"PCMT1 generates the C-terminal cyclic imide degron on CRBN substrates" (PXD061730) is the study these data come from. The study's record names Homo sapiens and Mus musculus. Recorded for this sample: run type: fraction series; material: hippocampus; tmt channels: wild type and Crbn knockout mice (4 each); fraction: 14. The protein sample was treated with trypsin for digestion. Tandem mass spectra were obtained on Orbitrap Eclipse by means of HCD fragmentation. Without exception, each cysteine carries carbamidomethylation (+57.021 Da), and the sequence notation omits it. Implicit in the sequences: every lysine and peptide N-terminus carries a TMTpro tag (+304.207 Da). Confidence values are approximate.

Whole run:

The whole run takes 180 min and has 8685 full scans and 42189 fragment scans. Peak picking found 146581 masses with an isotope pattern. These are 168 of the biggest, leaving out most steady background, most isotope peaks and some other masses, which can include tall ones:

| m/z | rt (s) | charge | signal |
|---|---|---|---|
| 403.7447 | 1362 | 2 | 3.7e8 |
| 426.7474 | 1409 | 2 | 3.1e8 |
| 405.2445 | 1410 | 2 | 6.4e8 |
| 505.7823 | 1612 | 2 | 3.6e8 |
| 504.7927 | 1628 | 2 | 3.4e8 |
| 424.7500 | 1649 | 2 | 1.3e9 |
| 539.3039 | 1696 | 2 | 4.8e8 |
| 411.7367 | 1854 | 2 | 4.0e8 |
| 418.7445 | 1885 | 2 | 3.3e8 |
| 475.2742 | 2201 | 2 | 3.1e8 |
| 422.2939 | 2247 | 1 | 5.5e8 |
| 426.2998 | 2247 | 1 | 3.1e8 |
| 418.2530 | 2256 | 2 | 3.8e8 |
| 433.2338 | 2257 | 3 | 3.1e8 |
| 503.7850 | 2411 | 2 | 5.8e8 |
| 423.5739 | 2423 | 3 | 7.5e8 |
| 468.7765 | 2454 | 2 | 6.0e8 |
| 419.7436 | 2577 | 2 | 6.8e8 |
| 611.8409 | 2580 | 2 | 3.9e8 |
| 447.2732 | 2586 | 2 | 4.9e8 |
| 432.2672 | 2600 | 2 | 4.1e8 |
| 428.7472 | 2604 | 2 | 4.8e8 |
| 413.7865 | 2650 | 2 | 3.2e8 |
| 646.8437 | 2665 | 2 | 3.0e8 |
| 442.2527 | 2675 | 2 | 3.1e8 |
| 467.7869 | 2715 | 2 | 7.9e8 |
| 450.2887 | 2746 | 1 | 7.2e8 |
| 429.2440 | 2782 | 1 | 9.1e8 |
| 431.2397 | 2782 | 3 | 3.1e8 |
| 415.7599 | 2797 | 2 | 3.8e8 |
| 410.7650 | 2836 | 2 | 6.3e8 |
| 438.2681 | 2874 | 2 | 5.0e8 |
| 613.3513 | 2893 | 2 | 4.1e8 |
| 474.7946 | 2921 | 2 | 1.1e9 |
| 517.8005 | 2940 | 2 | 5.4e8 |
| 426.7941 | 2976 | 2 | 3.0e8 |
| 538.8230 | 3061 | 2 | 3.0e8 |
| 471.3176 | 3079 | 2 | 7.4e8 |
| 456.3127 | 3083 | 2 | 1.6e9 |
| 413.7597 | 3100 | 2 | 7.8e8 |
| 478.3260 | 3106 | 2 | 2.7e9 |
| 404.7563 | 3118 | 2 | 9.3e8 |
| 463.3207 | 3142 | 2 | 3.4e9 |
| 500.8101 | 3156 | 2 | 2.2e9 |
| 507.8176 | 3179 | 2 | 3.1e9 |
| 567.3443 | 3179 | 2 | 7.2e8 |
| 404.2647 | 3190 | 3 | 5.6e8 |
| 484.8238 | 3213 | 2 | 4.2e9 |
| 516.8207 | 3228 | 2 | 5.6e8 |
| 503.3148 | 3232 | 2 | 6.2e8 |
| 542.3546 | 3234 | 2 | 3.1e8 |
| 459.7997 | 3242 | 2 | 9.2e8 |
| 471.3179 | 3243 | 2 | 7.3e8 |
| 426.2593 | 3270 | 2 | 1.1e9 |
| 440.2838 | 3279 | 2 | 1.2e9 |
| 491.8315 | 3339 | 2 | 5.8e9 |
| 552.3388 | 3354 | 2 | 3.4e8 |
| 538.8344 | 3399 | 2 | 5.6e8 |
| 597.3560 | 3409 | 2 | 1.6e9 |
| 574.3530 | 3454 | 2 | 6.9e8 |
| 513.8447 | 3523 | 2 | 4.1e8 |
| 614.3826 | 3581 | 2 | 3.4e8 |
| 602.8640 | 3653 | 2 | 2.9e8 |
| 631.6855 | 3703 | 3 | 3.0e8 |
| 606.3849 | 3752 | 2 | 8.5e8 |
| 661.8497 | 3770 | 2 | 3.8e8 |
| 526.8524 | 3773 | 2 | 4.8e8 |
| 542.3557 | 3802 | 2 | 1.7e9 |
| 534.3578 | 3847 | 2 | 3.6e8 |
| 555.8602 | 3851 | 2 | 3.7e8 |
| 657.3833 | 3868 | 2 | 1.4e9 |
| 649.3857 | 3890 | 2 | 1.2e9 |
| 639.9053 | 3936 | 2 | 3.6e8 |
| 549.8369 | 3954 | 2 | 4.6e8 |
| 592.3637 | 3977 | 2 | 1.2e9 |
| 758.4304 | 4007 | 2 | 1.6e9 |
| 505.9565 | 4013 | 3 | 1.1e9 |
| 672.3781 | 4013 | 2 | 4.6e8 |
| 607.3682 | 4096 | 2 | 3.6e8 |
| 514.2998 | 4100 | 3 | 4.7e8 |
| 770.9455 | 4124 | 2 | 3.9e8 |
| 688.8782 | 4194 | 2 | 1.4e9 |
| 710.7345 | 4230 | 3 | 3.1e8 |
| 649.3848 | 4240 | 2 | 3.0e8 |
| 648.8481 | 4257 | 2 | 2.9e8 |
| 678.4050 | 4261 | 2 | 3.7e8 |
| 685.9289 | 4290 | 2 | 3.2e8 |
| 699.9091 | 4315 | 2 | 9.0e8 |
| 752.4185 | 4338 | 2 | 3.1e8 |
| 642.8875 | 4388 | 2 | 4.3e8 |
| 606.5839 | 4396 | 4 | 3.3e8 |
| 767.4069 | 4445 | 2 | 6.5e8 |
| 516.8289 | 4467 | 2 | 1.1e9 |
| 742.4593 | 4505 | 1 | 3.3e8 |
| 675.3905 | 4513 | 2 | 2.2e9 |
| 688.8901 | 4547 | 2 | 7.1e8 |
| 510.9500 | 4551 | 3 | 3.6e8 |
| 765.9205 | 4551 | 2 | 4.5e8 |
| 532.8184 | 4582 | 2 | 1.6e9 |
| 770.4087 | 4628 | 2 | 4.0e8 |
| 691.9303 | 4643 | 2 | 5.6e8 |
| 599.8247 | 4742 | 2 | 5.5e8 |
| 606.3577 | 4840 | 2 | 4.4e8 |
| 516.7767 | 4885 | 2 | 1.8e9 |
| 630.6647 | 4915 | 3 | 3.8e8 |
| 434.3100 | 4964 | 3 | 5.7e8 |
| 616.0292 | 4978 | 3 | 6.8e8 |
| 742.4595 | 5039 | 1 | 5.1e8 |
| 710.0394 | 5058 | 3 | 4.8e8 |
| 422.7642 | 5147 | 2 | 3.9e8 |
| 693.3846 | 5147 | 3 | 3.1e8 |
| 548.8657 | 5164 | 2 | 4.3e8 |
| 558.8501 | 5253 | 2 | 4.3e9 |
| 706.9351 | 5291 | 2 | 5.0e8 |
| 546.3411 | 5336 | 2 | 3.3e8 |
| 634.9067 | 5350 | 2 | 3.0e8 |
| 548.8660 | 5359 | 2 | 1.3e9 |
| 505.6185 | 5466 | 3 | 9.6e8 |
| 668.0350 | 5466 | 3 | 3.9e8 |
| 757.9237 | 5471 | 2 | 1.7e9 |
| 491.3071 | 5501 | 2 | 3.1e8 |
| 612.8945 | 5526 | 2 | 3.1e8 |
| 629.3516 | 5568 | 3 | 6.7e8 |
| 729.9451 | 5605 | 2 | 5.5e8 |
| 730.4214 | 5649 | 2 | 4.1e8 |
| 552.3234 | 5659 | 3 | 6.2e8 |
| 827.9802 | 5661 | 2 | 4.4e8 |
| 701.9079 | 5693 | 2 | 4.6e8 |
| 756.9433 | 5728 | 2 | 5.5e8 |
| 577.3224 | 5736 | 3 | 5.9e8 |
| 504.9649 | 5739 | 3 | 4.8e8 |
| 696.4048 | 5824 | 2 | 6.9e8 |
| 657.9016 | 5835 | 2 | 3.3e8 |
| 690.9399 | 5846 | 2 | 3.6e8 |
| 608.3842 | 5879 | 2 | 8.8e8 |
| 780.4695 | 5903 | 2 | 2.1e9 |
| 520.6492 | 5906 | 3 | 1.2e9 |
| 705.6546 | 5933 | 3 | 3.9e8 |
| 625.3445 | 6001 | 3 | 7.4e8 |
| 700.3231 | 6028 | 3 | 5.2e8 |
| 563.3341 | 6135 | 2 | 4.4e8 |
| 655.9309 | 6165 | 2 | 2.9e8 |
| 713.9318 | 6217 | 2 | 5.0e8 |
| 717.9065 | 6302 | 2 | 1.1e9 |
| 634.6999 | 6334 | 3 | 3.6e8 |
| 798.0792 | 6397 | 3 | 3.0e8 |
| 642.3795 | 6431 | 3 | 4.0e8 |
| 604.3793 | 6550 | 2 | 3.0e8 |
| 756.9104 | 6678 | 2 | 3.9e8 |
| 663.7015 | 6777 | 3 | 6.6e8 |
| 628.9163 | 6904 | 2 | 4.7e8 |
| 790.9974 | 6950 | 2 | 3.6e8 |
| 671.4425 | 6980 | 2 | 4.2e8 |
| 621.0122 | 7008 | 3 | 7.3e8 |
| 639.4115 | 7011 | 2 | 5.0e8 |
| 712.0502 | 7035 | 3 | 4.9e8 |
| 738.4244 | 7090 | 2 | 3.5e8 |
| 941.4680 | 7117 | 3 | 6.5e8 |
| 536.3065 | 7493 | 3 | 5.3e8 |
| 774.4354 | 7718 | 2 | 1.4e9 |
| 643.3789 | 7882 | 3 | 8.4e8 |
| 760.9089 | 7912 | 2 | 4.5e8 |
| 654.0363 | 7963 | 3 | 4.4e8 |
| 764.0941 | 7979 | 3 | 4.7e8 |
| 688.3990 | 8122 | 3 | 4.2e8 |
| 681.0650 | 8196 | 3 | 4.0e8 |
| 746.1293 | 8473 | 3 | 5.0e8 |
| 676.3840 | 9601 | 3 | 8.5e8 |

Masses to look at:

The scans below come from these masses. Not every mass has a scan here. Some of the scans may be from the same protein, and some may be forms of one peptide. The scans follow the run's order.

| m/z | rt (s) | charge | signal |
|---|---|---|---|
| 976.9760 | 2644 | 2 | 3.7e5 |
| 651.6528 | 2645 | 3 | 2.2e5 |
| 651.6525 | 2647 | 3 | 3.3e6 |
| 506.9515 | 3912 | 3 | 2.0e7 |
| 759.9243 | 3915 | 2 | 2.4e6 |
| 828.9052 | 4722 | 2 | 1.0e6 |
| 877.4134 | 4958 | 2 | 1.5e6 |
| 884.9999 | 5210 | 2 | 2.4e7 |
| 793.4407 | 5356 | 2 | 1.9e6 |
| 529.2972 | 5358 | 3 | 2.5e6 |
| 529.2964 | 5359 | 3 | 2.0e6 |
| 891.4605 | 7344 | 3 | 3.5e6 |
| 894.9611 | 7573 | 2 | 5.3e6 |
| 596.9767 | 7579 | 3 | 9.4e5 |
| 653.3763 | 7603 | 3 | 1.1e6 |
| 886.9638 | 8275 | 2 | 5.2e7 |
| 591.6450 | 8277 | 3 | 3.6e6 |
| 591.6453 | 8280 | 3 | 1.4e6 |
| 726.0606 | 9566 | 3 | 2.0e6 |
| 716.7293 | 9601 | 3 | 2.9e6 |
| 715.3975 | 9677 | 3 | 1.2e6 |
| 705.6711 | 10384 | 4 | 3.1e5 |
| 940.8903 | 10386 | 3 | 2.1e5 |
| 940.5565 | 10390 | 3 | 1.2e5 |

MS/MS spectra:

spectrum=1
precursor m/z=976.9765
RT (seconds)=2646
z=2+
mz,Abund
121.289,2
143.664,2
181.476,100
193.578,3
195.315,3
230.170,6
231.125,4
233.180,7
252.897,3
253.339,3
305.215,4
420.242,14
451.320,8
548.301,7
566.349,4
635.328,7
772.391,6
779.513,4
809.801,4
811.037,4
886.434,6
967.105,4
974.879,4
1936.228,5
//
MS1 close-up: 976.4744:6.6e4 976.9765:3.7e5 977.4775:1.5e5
Top candidate: DQSHNENEEDK (confident)
Protein: Bifunctional coenzyme A synthase (Coasy, Q9DBL7)
Peaks accounted for:
420.242 → b1
451.320 → y1
635.328 → b3
548.301 → b2
886.434 → b5
772.391 → b4
305.215 → intact tag
566.349 → y2

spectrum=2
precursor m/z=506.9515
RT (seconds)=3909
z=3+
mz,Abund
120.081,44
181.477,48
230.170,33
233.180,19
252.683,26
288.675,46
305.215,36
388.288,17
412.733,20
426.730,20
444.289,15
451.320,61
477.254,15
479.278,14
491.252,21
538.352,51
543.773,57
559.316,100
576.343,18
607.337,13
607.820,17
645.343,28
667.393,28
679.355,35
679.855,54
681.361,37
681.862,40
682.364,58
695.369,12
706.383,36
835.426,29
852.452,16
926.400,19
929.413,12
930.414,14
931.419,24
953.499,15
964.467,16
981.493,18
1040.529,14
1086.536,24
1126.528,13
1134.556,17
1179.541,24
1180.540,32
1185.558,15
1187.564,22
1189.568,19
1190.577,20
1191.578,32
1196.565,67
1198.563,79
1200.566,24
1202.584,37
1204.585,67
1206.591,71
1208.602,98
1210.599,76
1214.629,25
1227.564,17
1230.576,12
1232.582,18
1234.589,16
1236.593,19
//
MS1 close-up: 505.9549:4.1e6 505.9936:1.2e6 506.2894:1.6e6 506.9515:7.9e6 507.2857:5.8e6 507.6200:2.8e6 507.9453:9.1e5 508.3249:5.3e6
Top candidate: RDFEESK (confident)
Protein: LIM zinc-binding domain-containing Nebulette (Nebl, Q9DC07)
Peaks accounted for:
559.316 → b2-NH3
451.320 → y1
538.352 → y2
288.675 → b2++
120.081 → imm F
305.215 → intact tag
706.383 → b3-NH3
835.426 → b4-NH3
667.393 → y3
491.252 → b5++
426.730 → b4++
981.493 → b5
576.343 → b2
852.452 → b4
964.467 → b5-NH3
953.499 → a5
1040.529 → y6-H2O

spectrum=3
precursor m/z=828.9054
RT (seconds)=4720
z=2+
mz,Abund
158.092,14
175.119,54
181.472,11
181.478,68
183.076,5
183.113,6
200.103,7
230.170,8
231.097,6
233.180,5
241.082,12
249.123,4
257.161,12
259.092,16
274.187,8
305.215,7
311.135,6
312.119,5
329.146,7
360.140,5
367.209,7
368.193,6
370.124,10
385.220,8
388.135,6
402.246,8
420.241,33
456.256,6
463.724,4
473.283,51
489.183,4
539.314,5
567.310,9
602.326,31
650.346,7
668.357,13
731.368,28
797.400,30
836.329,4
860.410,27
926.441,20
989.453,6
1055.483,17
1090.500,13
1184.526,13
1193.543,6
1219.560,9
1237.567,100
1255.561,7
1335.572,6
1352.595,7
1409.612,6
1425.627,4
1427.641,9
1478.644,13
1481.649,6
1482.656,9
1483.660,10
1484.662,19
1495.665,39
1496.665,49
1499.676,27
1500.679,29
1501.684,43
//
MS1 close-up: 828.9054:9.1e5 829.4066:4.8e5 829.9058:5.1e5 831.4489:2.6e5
Top candidate: DFTEEEEAQVR (confident)
Protein: S-phase kinase-associated protein 1 (Skp1, Q9WTX5)
Peaks accounted for:
1237.567 → y10
175.119 → y1
473.283 → y4
420.241 → b1
602.326 → y5
797.400 → b4
731.368 → y6
860.410 → y7
926.441 → b5
1055.483 → b6
259.092 → internal EE
158.092 → y1-NH3
668.357 → b3
1090.500 → y9
1184.526 → b7
257.161 → y2-NH3
241.082 → internal EE-H2O
370.124 → internal EEE-H2O
567.310 → b2
1219.560 → y10-H2O
274.187 → y2
385.220 → y3-NH3
402.246 → y3
329.146 → internal EAQ
1255.561 → b8
200.103 → internal AQ
305.215 → intact tag
650.346 → b3-H2O
989.453 → y8
311.135 → internal EAQ-H2O
456.256 → y4-NH3
231.097 → internal TE
388.135 → internal EEE
360.140 → internal TEE
539.314 → a2
249.123 → internal FT
489.183 → internal TEEE

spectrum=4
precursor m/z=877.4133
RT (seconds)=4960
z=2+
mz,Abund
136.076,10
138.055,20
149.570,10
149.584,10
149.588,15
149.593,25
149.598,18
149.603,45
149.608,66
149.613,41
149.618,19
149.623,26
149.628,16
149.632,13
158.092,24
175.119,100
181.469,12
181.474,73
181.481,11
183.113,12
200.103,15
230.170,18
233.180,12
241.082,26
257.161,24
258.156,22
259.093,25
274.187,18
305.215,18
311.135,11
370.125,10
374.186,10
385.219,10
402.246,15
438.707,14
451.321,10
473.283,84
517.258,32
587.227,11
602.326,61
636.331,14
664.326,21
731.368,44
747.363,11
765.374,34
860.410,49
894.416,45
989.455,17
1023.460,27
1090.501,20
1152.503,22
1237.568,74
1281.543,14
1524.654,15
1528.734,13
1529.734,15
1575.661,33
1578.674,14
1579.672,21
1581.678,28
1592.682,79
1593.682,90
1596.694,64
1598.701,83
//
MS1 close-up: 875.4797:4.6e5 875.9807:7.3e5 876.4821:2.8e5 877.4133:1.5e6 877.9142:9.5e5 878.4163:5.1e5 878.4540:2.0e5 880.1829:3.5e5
Against scan 3, the neutral mass is about 97.02 Da heavier. Shared peaks include scan 3's y3, y4, y5, y6, y7, y8, y9 and y10. Moved by the same mass: that scan's b1 to 517.258 (b2 here), b2 to 664.326 (b3 here), b3 to 765.374 (b4 here), b4 to 894.416 (b5 here), b5 to 1023.460 (b6 here).
Top candidate: N(-nh3)DFTEEEEAQVR (leaning)
Protein: S-phase kinase-associated protein 1 (Skp1, Q9WTX5), if the peptide is right
Peaks accounted for:
175.119 → y1
473.283 → y4
1237.568 → y10
602.326 → y5
860.410 → y7
894.416 → b5
731.368 → y6
765.374 → b4
517.258 → b2
1023.460 → b6
241.082 → internal EE-H2O
259.093 → internal EE
257.161 → y2-NH3
158.092 → y1-NH3
1152.503 → b7
664.326 → b3
1090.501 → y9
274.187 → y2
305.215 → intact tag
989.455 → y8
200.103 → internal AQ
402.246 → y3
636.331 → a3
1281.543 → b8
747.363 → b4-H2O
385.219 → y3-NH3

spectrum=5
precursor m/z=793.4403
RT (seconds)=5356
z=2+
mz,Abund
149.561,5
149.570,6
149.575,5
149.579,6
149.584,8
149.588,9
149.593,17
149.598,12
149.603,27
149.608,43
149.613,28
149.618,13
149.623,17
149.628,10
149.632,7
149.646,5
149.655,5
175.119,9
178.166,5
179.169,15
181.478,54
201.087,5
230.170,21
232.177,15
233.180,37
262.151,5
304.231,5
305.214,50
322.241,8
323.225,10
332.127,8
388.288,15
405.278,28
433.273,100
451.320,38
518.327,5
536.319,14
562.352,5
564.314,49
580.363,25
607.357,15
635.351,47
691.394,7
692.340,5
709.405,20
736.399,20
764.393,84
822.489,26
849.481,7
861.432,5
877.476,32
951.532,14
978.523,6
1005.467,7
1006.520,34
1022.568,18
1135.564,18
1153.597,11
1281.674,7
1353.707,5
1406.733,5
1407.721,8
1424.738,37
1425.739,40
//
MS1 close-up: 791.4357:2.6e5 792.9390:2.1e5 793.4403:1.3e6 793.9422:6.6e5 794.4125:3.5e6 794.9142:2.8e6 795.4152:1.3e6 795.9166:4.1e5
Top candidate: QMAELEEK (confident)
Protein: Protein unc-13 homolog C (Unc13c, Q8K0T7)
Peaks accounted for:
433.273 → b1
764.393 → b4
305.214 → intact tag
564.314 → b2
635.351 → b3
451.320 → y1
1006.520 → b6
877.476 → b5
405.278 → a1
822.489 → y4
580.363 → y2
736.399 → a4
709.405 → y3
1135.564 → b7
1022.568 → y6
607.357 → a3
951.532 → y5
536.319 → a2
332.127 → internal MAE
849.481 → a5
691.394 → y3-H2O
978.523 → a6
562.352 → y2-H2O
201.087 → internal AE

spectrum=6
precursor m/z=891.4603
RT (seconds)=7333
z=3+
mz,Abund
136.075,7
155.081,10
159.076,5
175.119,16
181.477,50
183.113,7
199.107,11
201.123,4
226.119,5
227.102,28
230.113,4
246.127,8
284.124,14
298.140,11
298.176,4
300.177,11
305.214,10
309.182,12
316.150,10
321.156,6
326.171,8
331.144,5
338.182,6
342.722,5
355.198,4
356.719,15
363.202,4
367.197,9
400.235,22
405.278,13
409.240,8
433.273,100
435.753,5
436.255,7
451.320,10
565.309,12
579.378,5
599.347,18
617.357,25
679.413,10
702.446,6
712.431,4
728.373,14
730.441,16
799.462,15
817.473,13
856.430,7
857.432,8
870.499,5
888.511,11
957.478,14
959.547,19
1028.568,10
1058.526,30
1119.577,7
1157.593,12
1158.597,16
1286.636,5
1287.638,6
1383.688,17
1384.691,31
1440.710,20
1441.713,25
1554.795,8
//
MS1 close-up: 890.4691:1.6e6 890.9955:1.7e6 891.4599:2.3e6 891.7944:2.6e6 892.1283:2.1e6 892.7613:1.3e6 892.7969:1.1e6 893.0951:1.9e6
Top candidate: QPSLSAACLGPEVTTQYGGLYR (confident)
Protein: Acylamino-acid-releasing enzyme (Apeh, Q8R146)
Peaks accounted for:
433.273 → b1
1058.526 → y9
227.102 → internal PE
1441.713 → y13 isotope
617.357 → b3
1440.710 → y13
959.547 → b7
599.347 → b3-H2O
1383.688 → y12
730.441 → b4
175.119 → y1
1158.597 → y10 isotope
799.462 → b5-H2O
728.373 → y6
957.478 → y8
284.124 → internal GPE
817.473 → b5
405.278 → a1
1157.593 → y10
565.309 → y5
199.107 → internal PE-CO
888.511 → b6
155.081 → internal GP
305.214 → intact tag
326.171 → internal PEV
857.432 → y7 isotope
136.075 → imm Y
856.430 → y7
1119.577 → b8
183.113 → internal SL-H2O
702.446 → a4
1287.638 → y11 isotope
338.182 → y2
321.156 → y2-NH3
1286.636 → y11
870.499 → b6-H2O
331.144 → internal CLG
159.076 → internal SA
201.123 → internal SL
712.431 → b4-H2O
230.113 → internal TQ
298.176 → internal PSL

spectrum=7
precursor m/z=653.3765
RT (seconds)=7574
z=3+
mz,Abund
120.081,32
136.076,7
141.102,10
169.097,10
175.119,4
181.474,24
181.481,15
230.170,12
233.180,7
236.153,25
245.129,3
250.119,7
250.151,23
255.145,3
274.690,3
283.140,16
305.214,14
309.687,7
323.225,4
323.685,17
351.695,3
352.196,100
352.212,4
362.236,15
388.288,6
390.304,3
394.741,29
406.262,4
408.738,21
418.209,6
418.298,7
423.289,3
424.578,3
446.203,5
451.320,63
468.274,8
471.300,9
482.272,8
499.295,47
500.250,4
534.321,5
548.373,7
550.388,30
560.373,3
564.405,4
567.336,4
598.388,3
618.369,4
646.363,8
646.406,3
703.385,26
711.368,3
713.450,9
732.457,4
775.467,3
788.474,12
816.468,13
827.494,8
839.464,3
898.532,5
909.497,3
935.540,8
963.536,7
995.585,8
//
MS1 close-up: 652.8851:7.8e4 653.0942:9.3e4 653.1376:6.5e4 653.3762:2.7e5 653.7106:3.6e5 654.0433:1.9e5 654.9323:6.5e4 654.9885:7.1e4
Top candidate: GHFGLFPANYVK (confident)
Protein: Hematopoietic lineage cell-specific protein (Hcls1, P49710)
Peaks accounted for:
352.196 → b4++
451.320 → y1
499.295 → b2
120.081 → imm F
550.388 → y2
703.385 → b4
250.151 → b2++
408.738 → b5++
323.685 → b3++
283.140 → internal PAN
362.236 → b1
305.214 → intact tag
816.468 → b5
788.474 → a5
169.097 → internal PA
141.102 → internal PA-CO
471.300 → a2
713.450 → y3
646.363 → b3
827.494 → y4
935.540 → a6
482.272 → b6++
995.585 → y6
136.076 → imm Y
963.536 → b6
446.203 → internal PANY
898.532 → y5
618.369 → a3
245.129 → internal FP

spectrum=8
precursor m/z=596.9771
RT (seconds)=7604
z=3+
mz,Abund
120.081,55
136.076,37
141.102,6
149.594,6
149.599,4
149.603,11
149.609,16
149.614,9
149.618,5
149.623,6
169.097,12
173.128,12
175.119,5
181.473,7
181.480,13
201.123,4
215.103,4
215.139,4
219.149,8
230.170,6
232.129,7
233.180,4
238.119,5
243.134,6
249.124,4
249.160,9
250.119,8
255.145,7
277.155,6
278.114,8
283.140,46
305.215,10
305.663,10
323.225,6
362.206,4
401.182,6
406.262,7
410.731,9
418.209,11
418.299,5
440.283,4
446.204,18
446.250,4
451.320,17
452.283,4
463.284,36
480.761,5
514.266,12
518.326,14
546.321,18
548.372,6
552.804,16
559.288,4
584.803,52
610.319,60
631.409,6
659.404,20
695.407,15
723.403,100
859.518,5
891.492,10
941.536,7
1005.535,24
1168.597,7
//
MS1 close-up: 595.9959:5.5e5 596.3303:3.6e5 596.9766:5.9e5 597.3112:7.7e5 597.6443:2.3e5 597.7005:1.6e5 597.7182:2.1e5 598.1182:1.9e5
Top candidate: TGM(ox)LPANYIEFVN (confident)
Protein: LIM zinc-binding domain-containing Nebulette (Nebl, Q9DC07)
Peaks accounted for:
723.403 → b4
610.319 → b3
120.081 → imm F
283.140 → internal PAN
136.076 → imm Y
463.284 → b2
1005.535 → b7
659.404 → b4-CH4SO
546.321 → b3-CH4SO
446.204 → internal PANY
695.407 → a4
891.492 → b6
305.215 → intact tag
941.536 → b7-CH4SO
232.129 → y2
1168.597 → b8
406.262 → b1
215.103 → y2-NH3
559.288 → internal PANYI

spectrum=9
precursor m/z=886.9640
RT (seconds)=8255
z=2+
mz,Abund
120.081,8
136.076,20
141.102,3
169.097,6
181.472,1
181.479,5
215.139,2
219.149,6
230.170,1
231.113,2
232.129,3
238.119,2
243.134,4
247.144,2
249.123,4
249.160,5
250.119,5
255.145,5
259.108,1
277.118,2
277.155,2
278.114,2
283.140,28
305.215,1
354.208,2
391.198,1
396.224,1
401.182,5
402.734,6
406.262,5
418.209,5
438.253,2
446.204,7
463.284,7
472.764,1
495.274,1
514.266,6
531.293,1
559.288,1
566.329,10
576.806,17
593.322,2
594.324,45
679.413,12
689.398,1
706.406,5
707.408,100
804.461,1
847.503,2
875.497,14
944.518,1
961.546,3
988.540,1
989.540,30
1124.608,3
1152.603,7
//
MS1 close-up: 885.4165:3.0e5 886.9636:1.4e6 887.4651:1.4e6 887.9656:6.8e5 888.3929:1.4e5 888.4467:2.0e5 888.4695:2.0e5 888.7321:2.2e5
Compared with scan 8, the neutral mass is about 16.00 Da lighter. The peaks in common include scan 8's b1, b2 and y2. Shifted by that mass: that scan's b3 to 594.324, b4 to 707.408, b6 to 875.497, b7 to 989.540, b8 to 1152.603.
Top candidate: TGMLPANYIEFVN (confident)
Protein: LIM zinc-binding domain-containing Nebulette (Nebl, Q9DC07)
Peaks accounted for:
707.408 → b4
594.324 → b3
989.540 → b7
283.140 → internal PAN
136.076 → imm Y
875.497 → b6
679.413 → a4
566.329 → a3
120.081 → imm F
463.284 → b2
1152.603 → b8
446.204 → internal PANY
169.097 → internal PA
219.149 → internal FV-CO
406.262 → b1
250.119 → internal NY-CO
249.160 → internal YI-CO
249.123 → internal EF-CO
243.134 → internal IE
961.546 → a7
1124.608 → a8
141.102 → internal PA-CO
232.129 → y2
277.118 → internal EF
278.114 → internal NY
247.144 → internal FV
277.155 → internal YI
847.503 → a6
215.139 → internal IE-CO
305.215 → intact tag
559.288 → internal PANYI
391.198 → internal NYI
396.224 → internal LPAN
259.108 → internal EF-H2O
804.461 → b5
689.398 → b4-H2O

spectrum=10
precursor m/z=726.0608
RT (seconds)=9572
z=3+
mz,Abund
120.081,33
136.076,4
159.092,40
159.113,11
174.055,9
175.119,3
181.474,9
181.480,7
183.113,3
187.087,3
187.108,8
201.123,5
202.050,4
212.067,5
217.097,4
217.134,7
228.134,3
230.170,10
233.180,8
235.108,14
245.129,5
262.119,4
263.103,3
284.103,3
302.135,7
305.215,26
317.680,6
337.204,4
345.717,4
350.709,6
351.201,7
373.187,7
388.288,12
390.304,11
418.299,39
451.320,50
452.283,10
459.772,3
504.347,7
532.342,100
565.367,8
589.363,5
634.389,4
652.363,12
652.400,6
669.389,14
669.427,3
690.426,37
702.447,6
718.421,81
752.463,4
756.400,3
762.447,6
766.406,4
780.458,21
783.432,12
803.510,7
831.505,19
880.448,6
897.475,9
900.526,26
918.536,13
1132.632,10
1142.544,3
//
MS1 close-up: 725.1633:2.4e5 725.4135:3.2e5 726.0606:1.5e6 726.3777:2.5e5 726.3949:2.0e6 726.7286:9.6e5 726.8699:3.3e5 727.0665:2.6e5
Top candidate: LNWLSVDFNNW(diox)K (fairly confident)
Protein: Prostaglandin E synthase 3 (Ptges3, Q9R0Q7)
Peaks accounted for:
532.342 → b2
718.421 → b3
451.320 → y1
159.092 → imm W
418.299 → b1
690.426 → a3
120.081 → imm F
305.215 → intact tag
900.526 → b5-H2O
831.505 → b4
669.389 → y2
235.108 → internal DF-CO
918.536 → b5
652.363 → y2-NH3
783.432 → y3
159.113 → internal SV-CO
390.304 → a1
1132.632 → b7
897.475 → y4
187.108 → internal SV
504.347 → a2
302.135 → internal SVD
803.510 → a4
880.448 → y4-NH3
201.123 → internal LS
766.406 → y3-NH3
262.119 → internal FN
183.113 → internal LS-H2O
263.103 → internal DF
1142.544 → y6-NH3

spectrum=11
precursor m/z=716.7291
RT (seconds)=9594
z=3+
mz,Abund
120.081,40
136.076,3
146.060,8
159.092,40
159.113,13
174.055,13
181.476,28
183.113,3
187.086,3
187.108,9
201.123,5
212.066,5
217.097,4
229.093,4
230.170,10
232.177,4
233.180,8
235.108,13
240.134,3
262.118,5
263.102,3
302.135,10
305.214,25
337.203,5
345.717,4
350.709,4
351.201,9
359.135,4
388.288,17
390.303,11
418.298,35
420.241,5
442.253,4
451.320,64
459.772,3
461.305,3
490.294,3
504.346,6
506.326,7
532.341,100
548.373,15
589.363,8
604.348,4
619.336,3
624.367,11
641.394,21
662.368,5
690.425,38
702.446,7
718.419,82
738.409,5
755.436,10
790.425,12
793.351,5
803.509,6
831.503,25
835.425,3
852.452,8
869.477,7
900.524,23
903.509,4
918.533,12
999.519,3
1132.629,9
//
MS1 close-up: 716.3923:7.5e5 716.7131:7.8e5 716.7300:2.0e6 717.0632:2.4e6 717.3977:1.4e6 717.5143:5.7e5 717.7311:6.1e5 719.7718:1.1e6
Relative to scan 10, the neutral mass is about 28.00 Da lighter. Shared peaks include that scan's b1, b2, b3, b4, b5, b7 and y1. Moved by the same mass: scan 10's y2 to 641.394, y3 to 755.436, y4 to 869.477.
Top candidate: LNWLSVDFNNW(kyn)K (fairly confident)
Protein: Prostaglandin E synthase 3 (Ptges3, Q9R0Q7)
Peaks accounted for:
532.341 → b2
718.419 → b3
451.320 → y1
159.092 → imm W
120.081 → imm F
690.425 → a3
418.298 → b1
831.503 → b4
305.214 → intact tag
900.524 → b5-H2O
641.394 → y2
159.113 → internal SV-CO
235.108 → internal DF-CO
918.533 → b5
624.367 → y2-NH3
390.303 → a1
755.436 → y3
302.135 → internal SVD
1132.629 → b7
187.108 → internal SV
852.452 → y4-NH3
869.477 → y4
803.509 → a4
504.346 → a2
738.409 → y3-NH3
201.123 → internal LS
262.118 → internal FN
229.093 → internal NN
263.102 → internal DF
999.519 → y5-NH3
183.113 → internal LS-H2O

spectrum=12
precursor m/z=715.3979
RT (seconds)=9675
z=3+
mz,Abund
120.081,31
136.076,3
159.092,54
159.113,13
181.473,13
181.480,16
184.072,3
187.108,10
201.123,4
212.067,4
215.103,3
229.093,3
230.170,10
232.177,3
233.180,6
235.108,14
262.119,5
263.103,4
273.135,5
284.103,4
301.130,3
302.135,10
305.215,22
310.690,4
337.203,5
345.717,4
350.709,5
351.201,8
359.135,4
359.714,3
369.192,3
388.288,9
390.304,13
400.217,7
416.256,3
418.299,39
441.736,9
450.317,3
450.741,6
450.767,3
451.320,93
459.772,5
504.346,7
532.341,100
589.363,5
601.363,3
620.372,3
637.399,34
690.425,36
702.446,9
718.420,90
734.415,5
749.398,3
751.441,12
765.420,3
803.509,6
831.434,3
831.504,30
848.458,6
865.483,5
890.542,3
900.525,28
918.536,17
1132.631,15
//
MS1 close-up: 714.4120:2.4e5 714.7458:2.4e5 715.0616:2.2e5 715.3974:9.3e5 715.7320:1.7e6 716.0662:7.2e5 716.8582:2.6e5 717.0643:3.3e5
Against scan 11, the neutral mass is about 3.99 Da lighter. Recurring here: that scan's b1, b2, b3, b4, b5, b7 and y1. Moved by the same mass: that scan's y2 to 637.399, y3 to 751.441, y4 to 865.483.
Top candidate: LNWLSVDFNNWK (confident)
Protein: Prostaglandin E synthase 3 (Ptges3, Q9R0Q7)
Peaks accounted for:
532.341 → b2
451.320 → y1
718.420 → b3
159.092 → imm W
418.299 → b1
690.425 → a3
637.399 → y2
120.081 → imm F
831.504 → b4
900.525 → b5-H2O
305.215 → intact tag
918.536 → b5
1132.631 → b7
235.108 → internal DF-CO
390.304 → a1
159.113 → internal SV-CO
751.441 → y3
302.135 → internal SVD
187.108 → internal SV
504.346 → a2
848.458 → y4-NH3
803.509 → a4
865.483 → y4
273.135 → internal NW-CO
734.415 → y3-NH3
262.119 → internal FN
263.103 → internal DF
201.123 → internal LS
310.690 → y2-NH3++
215.103 → internal VD
229.093 → internal NN
890.542 → a5
620.372 → y2-NH3
301.130 → internal NW

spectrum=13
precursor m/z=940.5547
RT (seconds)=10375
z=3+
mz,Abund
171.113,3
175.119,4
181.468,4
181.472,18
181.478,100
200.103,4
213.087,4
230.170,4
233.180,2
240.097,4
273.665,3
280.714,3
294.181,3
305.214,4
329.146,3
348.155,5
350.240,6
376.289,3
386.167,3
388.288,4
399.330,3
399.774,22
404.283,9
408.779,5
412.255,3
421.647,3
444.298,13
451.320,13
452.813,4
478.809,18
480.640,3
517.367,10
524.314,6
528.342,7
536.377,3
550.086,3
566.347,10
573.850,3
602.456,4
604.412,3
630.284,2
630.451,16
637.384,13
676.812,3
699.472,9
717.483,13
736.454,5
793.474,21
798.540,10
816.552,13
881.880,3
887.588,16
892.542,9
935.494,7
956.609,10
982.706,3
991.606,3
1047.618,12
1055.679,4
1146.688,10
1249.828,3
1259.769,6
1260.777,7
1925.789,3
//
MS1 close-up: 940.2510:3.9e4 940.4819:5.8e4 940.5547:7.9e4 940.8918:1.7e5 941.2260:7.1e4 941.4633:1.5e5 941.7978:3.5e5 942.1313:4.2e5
Top candidate: VLLSVACVLAQEQLVVGVADK (confident)
Protein: Bifunctional coenzyme A synthase (Coasy, Q9DBL7)
Peaks accounted for:
793.474 → y5
887.588 → b6
630.451 → b3
816.552 → b5
717.483 → b4
637.384 → y3
451.320 → y1
1047.618 → b7
517.367 → b2
1146.688 → b8
566.347 → y2
798.540 → b5-H2O
699.472 → b4-H2O
892.542 → y6
404.283 → b1
1260.777 → b9 isotope
1259.769 → b9
736.454 → y4
602.456 → a3
305.214 → intact tag
386.167 → internal QEQ
376.289 → a1
329.146 → internal AQE
991.606 → y7
412.255 → internal VLAQ

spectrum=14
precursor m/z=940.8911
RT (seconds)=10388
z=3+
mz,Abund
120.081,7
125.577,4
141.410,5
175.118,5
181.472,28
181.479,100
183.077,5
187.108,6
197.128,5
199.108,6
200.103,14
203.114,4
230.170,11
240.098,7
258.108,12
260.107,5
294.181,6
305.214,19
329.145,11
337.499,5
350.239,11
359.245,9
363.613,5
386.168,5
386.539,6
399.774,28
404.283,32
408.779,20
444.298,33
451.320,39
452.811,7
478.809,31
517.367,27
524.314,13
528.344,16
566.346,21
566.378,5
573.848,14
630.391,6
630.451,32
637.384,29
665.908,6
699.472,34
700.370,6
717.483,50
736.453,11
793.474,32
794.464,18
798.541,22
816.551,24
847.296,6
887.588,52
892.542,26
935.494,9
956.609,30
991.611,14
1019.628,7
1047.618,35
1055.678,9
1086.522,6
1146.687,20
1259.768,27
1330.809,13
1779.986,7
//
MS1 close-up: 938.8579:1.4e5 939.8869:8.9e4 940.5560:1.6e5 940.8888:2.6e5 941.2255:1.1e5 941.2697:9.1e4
Top candidate: VLLSVACVLAQEQLVVGVADK picked at isotope +1 (confident)
Protein: Bifunctional coenzyme A synthase (Coasy, Q9DBL7)
Peaks accounted for:
887.588 → b6
717.483 → b4
451.320 → y1
1047.618 → b7
699.472 → b4-H2O
793.474 → y5
630.451 → b3
404.283 → b1
637.384 → y3
517.367 → b2
1259.768 → b9
892.542 → y6
816.551 → b5
798.541 → b5-H2O
566.346 → y2
1146.687 → b8
305.214 → intact tag
200.103 → internal AQ
991.611 → y7
1330.809 → b10
258.108 → internal QE
736.453 → y4
329.145 → internal AQE
1019.628 → a7
240.098 → internal QE-H2O
187.108 → internal SV
260.107 → internal CV
386.168 → internal QEQ

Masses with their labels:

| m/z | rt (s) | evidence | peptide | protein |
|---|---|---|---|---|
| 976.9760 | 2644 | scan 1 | DQSHNENEEDK | Coasy |
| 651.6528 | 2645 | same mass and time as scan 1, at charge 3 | DQSHNENEEDK | Coasy |
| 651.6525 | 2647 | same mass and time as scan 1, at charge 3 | DQSHNENEEDK | Coasy |
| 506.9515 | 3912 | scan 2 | RDFEESK | Nebl |
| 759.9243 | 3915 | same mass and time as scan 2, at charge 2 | RDFEESK | Nebl |
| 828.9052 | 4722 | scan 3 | DFTEEEEAQVR | Skp1 |
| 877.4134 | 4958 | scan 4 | N(-nh3)DFTEEEEAQVR (uncertain) | Skp1, if the peptide is right |
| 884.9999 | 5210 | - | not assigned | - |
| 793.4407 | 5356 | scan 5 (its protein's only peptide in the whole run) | QMAELEEK | Unc13c (rests on one peptide) |
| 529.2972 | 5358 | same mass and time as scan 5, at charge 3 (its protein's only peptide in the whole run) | QMAELEEK | Unc13c (rests on one peptide) |
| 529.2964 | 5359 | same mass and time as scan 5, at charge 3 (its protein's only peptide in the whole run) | QMAELEEK | Unc13c (rests on one peptide) |
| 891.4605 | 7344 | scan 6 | QPSLSAACLGPEVTTQYGGLYR | Apeh |
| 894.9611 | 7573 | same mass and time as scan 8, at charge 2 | TGM(ox)LPANYIEFVN | Nebl |
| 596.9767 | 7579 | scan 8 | TGM(ox)LPANYIEFVN | Nebl |
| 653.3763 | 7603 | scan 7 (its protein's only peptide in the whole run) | GHFGLFPANYVK | Hcls1 (rests on one peptide) |
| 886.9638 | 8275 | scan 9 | TGMLPANYIEFVN | Nebl |
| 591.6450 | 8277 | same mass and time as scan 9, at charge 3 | TGMLPANYIEFVN | Nebl |
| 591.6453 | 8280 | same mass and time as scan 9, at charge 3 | TGMLPANYIEFVN | Nebl |
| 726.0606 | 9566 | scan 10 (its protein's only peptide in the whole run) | LNWLSVDFNNW(diox)K | Ptges3 (rests on one peptide) |
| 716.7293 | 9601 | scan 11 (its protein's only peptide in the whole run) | LNWLSVDFNNW(kyn)K | Ptges3 (rests on one peptide) |
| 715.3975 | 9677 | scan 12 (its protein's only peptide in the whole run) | LNWLSVDFNNWK | Ptges3 (rests on one peptide) |
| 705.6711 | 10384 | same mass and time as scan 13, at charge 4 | VLLSVACVLAQEQLVVGVADK | Coasy |
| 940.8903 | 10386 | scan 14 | VLLSVACVLAQEQLVVGVADK picked at isotope +1 | Coasy |
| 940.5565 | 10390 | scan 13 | VLLSVACVLAQEQLVVGVADK | Coasy |

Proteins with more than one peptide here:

- Scans 1, 13 and 14: 2 peptides of Bifunctional coenzyme A synthase (Coasy, Q9DBL7). These scans cover residues 208-228 and 319-329 of its 563 residues.
- Scans 2, 8 and 9: 2 peptides of LIM zinc-binding domain-containing Nebulette (Nebl, Q9DC07). These scans cover residues 88-94 and 258-270 of its 270 residues.